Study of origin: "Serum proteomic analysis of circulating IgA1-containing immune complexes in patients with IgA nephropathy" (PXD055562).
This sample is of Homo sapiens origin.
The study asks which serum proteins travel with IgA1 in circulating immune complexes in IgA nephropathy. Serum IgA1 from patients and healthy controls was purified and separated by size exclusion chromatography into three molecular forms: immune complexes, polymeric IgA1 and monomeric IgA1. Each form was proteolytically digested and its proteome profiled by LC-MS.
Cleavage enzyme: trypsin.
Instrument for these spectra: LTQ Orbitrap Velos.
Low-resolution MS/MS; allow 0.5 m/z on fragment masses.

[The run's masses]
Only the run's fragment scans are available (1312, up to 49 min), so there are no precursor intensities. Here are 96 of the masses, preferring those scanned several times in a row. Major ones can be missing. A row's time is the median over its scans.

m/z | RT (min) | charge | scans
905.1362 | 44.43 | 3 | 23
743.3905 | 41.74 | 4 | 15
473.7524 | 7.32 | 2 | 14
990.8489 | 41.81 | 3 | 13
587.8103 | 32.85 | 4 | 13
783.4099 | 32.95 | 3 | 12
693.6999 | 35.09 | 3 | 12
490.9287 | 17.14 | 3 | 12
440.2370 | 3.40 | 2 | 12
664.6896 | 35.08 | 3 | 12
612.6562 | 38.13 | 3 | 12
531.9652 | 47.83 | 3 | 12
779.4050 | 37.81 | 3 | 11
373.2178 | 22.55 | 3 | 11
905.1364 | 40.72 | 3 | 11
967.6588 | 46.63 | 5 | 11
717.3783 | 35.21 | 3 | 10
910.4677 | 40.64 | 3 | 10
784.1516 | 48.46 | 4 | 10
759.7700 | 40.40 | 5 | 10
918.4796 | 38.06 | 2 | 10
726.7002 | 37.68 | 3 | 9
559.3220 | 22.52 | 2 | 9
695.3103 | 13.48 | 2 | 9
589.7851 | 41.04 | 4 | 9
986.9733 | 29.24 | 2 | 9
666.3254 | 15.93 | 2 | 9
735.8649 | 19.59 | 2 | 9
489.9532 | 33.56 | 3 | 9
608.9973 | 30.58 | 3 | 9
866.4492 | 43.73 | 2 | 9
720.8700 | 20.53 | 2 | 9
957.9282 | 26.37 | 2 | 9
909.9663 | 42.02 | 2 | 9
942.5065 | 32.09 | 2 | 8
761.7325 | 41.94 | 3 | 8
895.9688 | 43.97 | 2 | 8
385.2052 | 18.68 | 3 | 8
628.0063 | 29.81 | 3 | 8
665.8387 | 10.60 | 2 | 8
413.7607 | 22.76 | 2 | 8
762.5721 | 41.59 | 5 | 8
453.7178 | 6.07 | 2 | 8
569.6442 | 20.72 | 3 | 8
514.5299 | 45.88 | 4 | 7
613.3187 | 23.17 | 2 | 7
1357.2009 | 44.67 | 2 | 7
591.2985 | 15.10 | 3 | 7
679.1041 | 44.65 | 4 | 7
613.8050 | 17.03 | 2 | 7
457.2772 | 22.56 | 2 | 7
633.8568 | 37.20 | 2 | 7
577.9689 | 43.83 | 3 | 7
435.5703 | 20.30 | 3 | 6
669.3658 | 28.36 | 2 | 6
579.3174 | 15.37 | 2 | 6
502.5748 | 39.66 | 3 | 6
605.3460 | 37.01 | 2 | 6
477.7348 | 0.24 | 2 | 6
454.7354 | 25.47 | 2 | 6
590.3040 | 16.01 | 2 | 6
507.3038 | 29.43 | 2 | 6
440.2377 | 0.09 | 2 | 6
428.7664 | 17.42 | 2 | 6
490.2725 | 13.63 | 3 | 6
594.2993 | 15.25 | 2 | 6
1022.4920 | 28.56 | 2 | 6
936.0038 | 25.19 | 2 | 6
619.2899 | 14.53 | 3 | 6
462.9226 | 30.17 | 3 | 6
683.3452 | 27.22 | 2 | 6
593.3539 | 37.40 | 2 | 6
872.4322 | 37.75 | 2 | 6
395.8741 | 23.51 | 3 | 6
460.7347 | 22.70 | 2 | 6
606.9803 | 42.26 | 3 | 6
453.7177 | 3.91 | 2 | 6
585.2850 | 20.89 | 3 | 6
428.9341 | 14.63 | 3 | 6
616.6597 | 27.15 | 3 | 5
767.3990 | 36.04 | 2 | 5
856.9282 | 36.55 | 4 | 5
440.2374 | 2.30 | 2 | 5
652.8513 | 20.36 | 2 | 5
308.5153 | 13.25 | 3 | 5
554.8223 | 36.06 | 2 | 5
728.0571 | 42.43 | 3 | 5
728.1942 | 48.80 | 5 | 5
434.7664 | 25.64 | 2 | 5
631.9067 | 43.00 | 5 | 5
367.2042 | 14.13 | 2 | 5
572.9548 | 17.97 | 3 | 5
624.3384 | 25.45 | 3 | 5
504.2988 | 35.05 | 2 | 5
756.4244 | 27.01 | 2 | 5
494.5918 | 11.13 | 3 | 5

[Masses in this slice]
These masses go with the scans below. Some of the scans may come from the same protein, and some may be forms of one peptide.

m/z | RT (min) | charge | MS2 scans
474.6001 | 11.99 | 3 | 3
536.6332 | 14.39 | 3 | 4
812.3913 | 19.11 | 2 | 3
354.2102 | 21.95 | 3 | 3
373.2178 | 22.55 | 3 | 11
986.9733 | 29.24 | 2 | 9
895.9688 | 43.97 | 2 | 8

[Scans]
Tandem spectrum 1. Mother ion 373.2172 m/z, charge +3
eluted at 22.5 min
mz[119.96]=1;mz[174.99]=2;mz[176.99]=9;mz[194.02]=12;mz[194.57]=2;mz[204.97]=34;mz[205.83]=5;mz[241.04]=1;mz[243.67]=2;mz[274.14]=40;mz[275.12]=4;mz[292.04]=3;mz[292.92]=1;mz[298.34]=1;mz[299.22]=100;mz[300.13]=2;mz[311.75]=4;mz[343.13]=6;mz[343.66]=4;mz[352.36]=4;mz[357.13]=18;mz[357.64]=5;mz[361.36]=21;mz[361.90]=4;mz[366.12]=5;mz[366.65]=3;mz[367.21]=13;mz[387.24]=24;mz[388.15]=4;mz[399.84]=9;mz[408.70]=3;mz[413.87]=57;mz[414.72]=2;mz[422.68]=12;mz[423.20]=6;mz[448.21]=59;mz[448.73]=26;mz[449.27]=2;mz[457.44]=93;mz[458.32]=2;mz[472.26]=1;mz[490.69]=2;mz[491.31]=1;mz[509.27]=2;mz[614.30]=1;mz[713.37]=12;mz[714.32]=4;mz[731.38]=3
Best hit: GFSPKDVLVR [confident]
Protein: Immunoglobulin heavy constant alpha 1 (IGHA1, P01876) (or a close relative)
Labelled peaks: 274.14 [y2], 387.24 [y3], 194.02 [y3²⁺], 413.87 [y7²⁺], 457.44 [y8²⁺], 204.97 [b2], 292.04 [b3], 731.38 [b7], 366.12 [b7²⁺], 422.68 [b8²⁺], 448.21 [y8-H2O²⁺], 713.37 [b7-H2O], 357.13 [b7-H2O²⁺], 176.99 [a2], 367.21 [prec-H2O³⁺], 388.15 [y3 iso1]

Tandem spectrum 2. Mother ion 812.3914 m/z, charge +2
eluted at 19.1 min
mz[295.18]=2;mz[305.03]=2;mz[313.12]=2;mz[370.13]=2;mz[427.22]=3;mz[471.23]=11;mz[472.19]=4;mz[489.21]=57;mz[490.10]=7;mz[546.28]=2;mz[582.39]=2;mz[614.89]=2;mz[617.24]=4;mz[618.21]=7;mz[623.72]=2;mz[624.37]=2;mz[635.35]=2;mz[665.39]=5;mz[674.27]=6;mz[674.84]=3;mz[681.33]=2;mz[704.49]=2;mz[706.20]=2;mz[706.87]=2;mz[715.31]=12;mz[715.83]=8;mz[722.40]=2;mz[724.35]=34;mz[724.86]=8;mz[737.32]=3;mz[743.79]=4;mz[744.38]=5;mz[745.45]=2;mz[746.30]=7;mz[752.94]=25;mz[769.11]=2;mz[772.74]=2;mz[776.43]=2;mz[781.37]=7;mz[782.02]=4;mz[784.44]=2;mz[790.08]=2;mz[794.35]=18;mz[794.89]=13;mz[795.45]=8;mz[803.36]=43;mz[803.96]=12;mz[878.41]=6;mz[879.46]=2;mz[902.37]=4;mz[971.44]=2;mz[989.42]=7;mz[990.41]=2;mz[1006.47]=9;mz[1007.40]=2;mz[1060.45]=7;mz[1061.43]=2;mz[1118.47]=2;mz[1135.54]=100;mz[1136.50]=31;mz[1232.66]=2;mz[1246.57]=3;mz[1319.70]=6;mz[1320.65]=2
Best hit: YLTWASRQEPSQGT [confident]
Protein: Immunoglobulin heavy constant alpha 1 (IGHA1, P01876) (or a close relative)
Labelled peaks: 489.21 [y5], 618.21 [y6], 746.30 [y7], 902.37 [y8], 1060.45 [y10], 1246.57 [y11], 623.72 [y11²⁺], 674.27 [y12²⁺], 635.35 [b5], 878.41 [b7], 1006.47 [b8], 1135.54 [b9], 1232.66 [b10], 1319.70 [b11], 724.35 [b12²⁺], 752.94 [b13²⁺], 471.23 [y5-H2O], 971.44 [y9-H2O], 546.28 [b4-H2O], 617.24 [b5-H2O], 1118.47 [b9-NH3], 715.31 [b12-H2O²⁺], 803.36 [prec-H2O²⁺], 490.10 [y5 iso1], 879.46 [b7 iso1], 1007.40 [b8 iso1], 1061.43 [y10 iso1], 1136.50 [b9 iso1], 1320.65 [b11 iso1]

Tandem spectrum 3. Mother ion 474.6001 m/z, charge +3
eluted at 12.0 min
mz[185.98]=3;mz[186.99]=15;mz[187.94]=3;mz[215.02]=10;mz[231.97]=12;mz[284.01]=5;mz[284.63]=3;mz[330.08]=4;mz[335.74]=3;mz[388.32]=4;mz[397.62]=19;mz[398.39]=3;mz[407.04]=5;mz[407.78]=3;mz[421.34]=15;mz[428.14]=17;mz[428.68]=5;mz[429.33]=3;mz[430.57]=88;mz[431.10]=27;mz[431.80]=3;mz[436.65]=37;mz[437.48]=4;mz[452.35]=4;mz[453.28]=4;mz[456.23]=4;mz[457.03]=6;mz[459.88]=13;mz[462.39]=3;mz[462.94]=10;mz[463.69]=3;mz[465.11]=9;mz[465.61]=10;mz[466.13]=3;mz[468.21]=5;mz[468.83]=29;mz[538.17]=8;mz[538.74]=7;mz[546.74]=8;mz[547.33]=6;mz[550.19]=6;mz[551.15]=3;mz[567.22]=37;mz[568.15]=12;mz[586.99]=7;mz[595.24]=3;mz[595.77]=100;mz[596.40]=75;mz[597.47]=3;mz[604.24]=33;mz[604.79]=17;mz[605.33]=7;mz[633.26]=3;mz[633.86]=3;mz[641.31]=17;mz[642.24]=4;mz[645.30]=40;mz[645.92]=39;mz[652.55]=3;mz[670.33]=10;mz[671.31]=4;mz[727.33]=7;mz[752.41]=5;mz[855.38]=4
Best hit: TIDRLAGKPTHVN [confident]
Protein: Isoform 1 of Immunoglobulin heavy constant alpha 1 (IGHA1, P01876-1) (or a close relative)
Labelled peaks: 231.97 [y2], 567.22 [y5], 752.41 [y7], 546.74 [y10²⁺], 604.24 [y11²⁺], 215.02 [b2], 330.08 [b3], 670.33 [b6], 335.74 [b6²⁺], 727.33 [b7], 855.38 [b8], 428.14 [b8²⁺], 595.77 [b11²⁺], 645.30 [b12²⁺], 430.57 [b12³⁺], 459.88 [y9-H2O²⁺], 186.99 [a2], 568.15 [y5 iso1], 671.31 [b6 iso1]

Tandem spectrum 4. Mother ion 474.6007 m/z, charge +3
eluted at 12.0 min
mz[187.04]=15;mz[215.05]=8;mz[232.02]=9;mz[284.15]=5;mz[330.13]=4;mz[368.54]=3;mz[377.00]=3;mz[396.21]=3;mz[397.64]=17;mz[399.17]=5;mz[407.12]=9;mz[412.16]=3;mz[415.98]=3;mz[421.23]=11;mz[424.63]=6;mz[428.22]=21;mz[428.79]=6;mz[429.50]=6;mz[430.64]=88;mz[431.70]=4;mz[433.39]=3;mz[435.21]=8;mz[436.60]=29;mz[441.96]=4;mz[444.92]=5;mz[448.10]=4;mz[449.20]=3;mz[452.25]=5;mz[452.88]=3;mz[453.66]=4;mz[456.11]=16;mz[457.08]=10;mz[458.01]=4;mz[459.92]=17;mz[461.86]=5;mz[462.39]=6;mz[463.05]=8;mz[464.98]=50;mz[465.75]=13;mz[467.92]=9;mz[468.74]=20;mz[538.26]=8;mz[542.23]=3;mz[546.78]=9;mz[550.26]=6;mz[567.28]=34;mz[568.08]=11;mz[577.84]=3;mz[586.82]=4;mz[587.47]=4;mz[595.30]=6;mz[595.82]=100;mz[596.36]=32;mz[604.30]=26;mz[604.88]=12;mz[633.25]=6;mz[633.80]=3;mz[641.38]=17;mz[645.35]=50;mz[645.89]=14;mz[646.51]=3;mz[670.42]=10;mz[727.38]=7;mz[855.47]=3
Same precursor as scan 3 and at about the same time. Recurring here: scan 3's b8²⁺, b11²⁺, b12²⁺, b12³⁺, y2, y5, y10²⁺ and y11²⁺.
Best hit: TIDRLAGKPTHVN [confident]
Protein: Isoform 1 of Immunoglobulin heavy constant alpha 1 (IGHA1, P01876-1) (or a close relative)
Labelled peaks: 232.02 [y2], 567.28 [y5], 546.78 [y10²⁺], 604.30 [y11²⁺], 330.13 [b3], 670.42 [b6], 727.38 [b7], 855.47 [b8], 428.22 [b8²⁺], 595.82 [b11²⁺], 645.35 [b12²⁺], 430.64 [b12³⁺], 452.25 [y4-H2O], 459.92 [y9-H2O²⁺], 467.92 [b9-H2O²⁺], 187.04 [a2]

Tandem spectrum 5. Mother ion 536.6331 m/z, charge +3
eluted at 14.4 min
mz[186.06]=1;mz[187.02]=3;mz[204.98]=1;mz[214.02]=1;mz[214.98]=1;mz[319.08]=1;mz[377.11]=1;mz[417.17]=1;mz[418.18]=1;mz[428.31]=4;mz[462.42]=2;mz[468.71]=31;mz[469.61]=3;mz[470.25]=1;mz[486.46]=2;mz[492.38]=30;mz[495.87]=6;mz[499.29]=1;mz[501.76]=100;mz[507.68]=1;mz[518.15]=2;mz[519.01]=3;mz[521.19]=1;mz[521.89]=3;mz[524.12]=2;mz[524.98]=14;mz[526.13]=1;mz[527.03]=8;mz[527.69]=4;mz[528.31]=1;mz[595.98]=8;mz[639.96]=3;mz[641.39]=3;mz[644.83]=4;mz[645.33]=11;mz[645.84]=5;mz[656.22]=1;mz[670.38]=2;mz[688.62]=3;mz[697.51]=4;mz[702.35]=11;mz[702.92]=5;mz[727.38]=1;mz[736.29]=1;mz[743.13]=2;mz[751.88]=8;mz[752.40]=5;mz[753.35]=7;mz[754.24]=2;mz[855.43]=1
Against scan 4, the neutral mass is about 186.10 Da heavier. Shared peaks include that scan's b6, b8²⁺, b11²⁺ and b12²⁺. Moved by the same mass, divided by the ion's charge: scan 4's y5 to 753.35 (y7 here), y10²⁺ to 639.96 (y12²⁺ here), y11²⁺ to 697.51 (y13²⁺ here).
Best hit: TIDRLAGKPTHVNVS [confident]
Protein: Isoform 1 of Immunoglobulin heavy constant alpha 1 (IGHA1, P01876-1) (or a close relative)
Labelled peaks: 753.35 [y7], 639.96 [y12²⁺], 697.51 [y13²⁺], 486.46 [b4], 670.38 [b6], 428.31 [b8²⁺], 527.03 [b10²⁺], 595.98 [b11²⁺], 645.33 [b12²⁺], 702.35 [b13²⁺], 468.71 [b13³⁺], 751.88 [b14²⁺], 501.76 [b14³⁺], 754.24 [y7 iso1]

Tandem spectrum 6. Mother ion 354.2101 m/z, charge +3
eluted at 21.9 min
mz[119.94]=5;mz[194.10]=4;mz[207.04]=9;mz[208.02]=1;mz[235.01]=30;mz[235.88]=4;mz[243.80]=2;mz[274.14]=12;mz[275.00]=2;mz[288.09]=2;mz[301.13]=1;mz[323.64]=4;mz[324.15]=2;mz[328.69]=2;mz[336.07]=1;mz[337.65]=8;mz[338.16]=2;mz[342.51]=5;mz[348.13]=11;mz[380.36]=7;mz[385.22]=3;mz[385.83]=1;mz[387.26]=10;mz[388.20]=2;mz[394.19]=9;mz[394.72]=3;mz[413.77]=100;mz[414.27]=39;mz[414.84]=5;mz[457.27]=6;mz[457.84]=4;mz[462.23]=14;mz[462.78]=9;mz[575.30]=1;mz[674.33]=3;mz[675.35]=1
Against scan 1, this peptide measures about 57.02 Da lighter. Shared peaks include that scan's y2, y3, y3²⁺, y7²⁺ and y8²⁺. Moved by the same mass, divided by the ion's charge: that scan's b3 to 235.01 (b2 here), b7 to 674.33 (b6 here), b7²⁺ to 337.65 (b6²⁺ here), b8²⁺ to 394.19 (b7²⁺ here).
Best hit: FSPKDVLVR [confident]
Protein: Immunoglobulin heavy constant alpha 1 (IGHA1, P01876) (or a close relative)
Labelled peaks: 274.14 [y2], 387.26 [y3], 194.10 [y3²⁺], 413.77 [y7²⁺], 457.27 [y8²⁺], 235.01 [b2], 575.30 [b5], 674.33 [b6], 337.65 [b6²⁺], 394.19 [b7²⁺], 385.22 [b7-H2O²⁺], 207.04 [a2], 348.13 [prec-H2O³⁺], 388.20 [y3 iso1], 675.35 [b6 iso1]

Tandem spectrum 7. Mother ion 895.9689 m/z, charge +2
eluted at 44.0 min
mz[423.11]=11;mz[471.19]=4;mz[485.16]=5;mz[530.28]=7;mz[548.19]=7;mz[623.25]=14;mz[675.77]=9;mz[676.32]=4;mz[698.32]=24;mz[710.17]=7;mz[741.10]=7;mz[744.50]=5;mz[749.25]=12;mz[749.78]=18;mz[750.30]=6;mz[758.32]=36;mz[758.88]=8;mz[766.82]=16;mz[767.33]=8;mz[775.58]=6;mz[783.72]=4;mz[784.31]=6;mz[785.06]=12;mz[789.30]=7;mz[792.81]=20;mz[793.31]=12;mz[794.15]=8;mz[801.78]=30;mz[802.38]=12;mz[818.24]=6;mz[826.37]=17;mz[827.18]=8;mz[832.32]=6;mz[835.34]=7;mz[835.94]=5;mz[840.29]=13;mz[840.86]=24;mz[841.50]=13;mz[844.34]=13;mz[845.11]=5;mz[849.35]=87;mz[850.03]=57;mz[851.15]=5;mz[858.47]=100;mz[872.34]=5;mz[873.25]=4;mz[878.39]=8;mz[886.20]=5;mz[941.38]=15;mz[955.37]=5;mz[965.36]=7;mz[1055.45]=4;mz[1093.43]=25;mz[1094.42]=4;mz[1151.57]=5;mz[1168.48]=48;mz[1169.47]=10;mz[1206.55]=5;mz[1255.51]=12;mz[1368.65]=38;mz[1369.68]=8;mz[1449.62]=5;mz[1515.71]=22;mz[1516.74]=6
Best hit: NVKENIQDNISLFSLG [confident]
Protein: Inter-alpha-trypsin inhibitor heavy chain H2 (ITIH2, P19823)
Labelled peaks: 423.11 [y4], 623.25 [y6], 965.36 [y9], 1093.43 [y10], 1206.55 [y11], 1449.62 [y13], 789.30 [y14²⁺], 471.19 [b4], 698.32 [b6], 826.37 [b7], 941.38 [b8], 1055.45 [b9], 1168.48 [b10], 1255.51 [b11], 1368.65 [b12], 1515.71 [b13], 758.32 [b13²⁺], 801.78 [b14²⁺], 858.47 [b15²⁺], 832.32 [y8-H2O], 1151.57 [b10-NH3], 849.35 [b15-H2O²⁺], 827.18 [b7 iso1], 1094.42 [y10 iso1], 1169.47 [b10 iso1], 1369.68 [b12 iso1], 1516.74 [b13 iso1]

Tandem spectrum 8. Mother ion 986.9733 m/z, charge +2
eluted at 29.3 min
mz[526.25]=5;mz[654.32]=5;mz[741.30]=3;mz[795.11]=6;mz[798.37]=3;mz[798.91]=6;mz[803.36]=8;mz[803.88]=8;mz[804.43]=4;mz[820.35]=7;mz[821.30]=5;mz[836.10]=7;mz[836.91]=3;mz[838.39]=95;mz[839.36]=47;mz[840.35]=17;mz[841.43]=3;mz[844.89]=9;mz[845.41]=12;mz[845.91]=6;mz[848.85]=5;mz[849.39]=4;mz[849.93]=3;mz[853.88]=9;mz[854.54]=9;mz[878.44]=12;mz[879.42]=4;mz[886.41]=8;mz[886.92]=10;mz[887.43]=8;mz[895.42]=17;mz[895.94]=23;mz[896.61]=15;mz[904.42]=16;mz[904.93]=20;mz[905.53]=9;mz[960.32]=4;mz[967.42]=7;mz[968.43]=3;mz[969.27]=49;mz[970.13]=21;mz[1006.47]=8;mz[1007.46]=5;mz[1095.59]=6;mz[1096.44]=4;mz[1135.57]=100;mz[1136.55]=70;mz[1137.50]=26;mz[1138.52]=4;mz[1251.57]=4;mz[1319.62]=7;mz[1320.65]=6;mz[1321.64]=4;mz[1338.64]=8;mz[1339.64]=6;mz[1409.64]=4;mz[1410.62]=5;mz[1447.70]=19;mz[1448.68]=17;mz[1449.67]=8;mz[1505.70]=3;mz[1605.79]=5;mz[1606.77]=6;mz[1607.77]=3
Compared with scan 2, the neutral mass is about 349.16 Da heavier. Recurring here: scan 2's b7, b8, b9 and b11. Shifted by that mass: that scan's y5 to 838.39 (y8 here), y6 to 967.42 (y9 here), y7 to 1095.59 (y10 here), y8 to 1251.57 (y11 here), y10 to 1409.64 (y13 here).
Best hit: YLTWASRQEPSQGTTTF [confident]
Protein: Immunoglobulin heavy constant alpha 1 (IGHA1, P01876)
Labelled peaks: 526.25 [y5], 654.32 [y6], 741.30 [y7], 838.39 [y8], 967.42 [y9], 1095.59 [y10], 1251.57 [y11], 1338.64 [y12], 1409.64 [y13], 798.37 [y14²⁺], 848.85 [y15²⁺], 878.44 [b7], 1006.47 [b8], 1135.57 [b9], 1319.62 [b11], 1447.70 [b12], 1605.79 [b14], 803.36 [b14²⁺], 853.88 [b15²⁺], 904.42 [b16²⁺], 820.35 [y8-H2O], 839.36 [y8 iso1], 879.42 [b7 iso1], 968.43 [y9 iso1], 1007.46 [b8 iso1], 1096.44 [y10 iso1], 1136.55 [b9 iso1], 1339.64 [y12 iso1], 1448.68 [b12 iso1], 1606.77 [b14 iso1]

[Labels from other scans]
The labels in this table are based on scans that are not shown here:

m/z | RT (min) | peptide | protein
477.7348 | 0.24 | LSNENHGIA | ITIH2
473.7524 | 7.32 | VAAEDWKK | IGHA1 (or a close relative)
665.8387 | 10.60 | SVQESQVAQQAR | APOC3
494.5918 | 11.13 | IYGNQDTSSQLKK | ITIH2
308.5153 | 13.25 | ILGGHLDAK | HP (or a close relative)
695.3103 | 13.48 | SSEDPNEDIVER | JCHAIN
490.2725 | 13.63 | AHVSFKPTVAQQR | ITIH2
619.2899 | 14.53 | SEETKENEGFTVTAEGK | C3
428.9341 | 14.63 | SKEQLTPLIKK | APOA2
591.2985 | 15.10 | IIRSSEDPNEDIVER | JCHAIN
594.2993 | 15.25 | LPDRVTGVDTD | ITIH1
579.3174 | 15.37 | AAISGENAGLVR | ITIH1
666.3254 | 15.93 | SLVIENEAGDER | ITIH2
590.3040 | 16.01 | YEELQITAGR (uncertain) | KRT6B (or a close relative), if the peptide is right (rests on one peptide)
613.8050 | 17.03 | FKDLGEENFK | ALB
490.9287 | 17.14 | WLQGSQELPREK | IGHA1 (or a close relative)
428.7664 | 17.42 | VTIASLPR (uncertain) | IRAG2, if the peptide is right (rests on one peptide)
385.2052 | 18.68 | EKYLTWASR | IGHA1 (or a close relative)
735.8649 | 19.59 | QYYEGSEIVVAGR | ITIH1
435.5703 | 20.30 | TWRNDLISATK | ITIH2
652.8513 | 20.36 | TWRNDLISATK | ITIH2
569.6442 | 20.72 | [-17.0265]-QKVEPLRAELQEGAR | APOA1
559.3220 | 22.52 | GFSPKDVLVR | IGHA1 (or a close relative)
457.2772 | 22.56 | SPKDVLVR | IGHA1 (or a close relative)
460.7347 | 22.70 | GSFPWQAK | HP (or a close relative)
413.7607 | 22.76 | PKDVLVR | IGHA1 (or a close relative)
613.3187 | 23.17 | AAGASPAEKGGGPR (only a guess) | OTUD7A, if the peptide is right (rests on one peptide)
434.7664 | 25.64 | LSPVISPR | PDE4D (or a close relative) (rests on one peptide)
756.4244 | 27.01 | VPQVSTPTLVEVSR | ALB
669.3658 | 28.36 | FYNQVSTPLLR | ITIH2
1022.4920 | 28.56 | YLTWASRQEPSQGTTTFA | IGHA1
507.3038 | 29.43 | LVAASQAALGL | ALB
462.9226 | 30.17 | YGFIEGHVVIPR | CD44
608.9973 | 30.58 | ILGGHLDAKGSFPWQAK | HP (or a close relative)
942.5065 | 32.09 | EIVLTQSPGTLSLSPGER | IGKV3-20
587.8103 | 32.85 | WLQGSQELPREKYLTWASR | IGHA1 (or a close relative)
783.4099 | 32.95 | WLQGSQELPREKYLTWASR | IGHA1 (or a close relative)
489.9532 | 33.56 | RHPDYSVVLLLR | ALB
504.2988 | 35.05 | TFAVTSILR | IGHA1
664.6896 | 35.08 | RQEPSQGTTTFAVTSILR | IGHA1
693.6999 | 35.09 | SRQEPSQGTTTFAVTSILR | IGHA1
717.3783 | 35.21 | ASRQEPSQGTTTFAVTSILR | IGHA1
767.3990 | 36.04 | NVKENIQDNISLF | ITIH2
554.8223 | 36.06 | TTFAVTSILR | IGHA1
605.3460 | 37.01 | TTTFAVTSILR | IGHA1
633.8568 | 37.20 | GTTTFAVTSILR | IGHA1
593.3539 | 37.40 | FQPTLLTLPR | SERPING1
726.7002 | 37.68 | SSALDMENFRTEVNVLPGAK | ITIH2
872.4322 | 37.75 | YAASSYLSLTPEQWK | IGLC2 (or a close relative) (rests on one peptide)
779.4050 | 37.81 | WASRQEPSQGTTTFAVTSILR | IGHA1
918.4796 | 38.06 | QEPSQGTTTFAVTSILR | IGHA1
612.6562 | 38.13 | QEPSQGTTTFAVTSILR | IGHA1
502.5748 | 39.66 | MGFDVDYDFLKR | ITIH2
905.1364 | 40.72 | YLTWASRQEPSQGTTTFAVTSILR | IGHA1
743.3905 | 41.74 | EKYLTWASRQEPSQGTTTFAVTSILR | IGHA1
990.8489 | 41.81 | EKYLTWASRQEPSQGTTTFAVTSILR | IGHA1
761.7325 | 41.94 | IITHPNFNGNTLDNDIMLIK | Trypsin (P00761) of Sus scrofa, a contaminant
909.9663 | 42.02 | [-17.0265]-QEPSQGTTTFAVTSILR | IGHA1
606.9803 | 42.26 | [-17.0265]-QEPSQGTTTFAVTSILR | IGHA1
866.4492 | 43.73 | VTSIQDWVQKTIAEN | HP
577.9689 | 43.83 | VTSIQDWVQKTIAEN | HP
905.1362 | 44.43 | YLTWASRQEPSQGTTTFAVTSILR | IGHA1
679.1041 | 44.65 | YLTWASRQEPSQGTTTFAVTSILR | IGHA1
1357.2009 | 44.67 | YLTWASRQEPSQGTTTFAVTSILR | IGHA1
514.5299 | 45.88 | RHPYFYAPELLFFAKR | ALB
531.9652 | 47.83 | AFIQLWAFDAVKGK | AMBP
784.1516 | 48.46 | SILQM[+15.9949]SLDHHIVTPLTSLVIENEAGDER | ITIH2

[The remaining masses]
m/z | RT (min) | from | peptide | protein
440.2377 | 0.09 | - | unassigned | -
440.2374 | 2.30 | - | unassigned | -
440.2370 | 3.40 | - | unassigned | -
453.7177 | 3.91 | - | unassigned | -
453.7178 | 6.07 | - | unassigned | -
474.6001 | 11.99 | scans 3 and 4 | TIDRLAGKPTHVN | IGHA1 (or a close relative)
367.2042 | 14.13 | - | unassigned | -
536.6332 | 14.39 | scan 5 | TIDRLAGKPTHVNVS | IGHA1 (or a close relative)
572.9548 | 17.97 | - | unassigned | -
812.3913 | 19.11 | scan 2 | YLTWASRQEPSQGT | IGHA1 (or a close relative)
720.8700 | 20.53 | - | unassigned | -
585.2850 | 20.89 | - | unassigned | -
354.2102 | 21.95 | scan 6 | FSPKDVLVR | IGHA1 (or a close relative)
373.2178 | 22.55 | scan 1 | GFSPKDVLVR | IGHA1 (or a close relative)
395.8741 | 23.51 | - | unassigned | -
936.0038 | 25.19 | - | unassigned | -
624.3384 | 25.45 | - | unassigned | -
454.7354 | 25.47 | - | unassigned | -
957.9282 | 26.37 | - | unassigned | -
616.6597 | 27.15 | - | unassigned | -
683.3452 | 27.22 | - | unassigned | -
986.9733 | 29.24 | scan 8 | YLTWASRQEPSQGTTTF | IGHA1
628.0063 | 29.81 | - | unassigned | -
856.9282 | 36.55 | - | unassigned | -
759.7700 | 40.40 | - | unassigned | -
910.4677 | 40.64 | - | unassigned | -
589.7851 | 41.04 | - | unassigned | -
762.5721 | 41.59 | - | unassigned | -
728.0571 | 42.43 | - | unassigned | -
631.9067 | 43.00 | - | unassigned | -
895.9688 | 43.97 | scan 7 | NVKENIQDNISLFSLG | ITIH2
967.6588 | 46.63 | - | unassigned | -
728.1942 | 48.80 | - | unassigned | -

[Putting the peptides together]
- Scans 1, 2, 6 and 8: 4 peptides of Immunoglobulin heavy constant alpha 1 (IGHA1, P01876). These scans cover residues 254-263 and 276-292 of its 398 residues. 3 of the peptides could also come from a close relative.
- Scans 3, 4 and 5: 2 peptides of Isoform 1 of Immunoglobulin heavy constant alpha 1 (IGHA1, P01876-1). These scans cover residues 328-342 of its 353 residues. Each could also come from a close relative.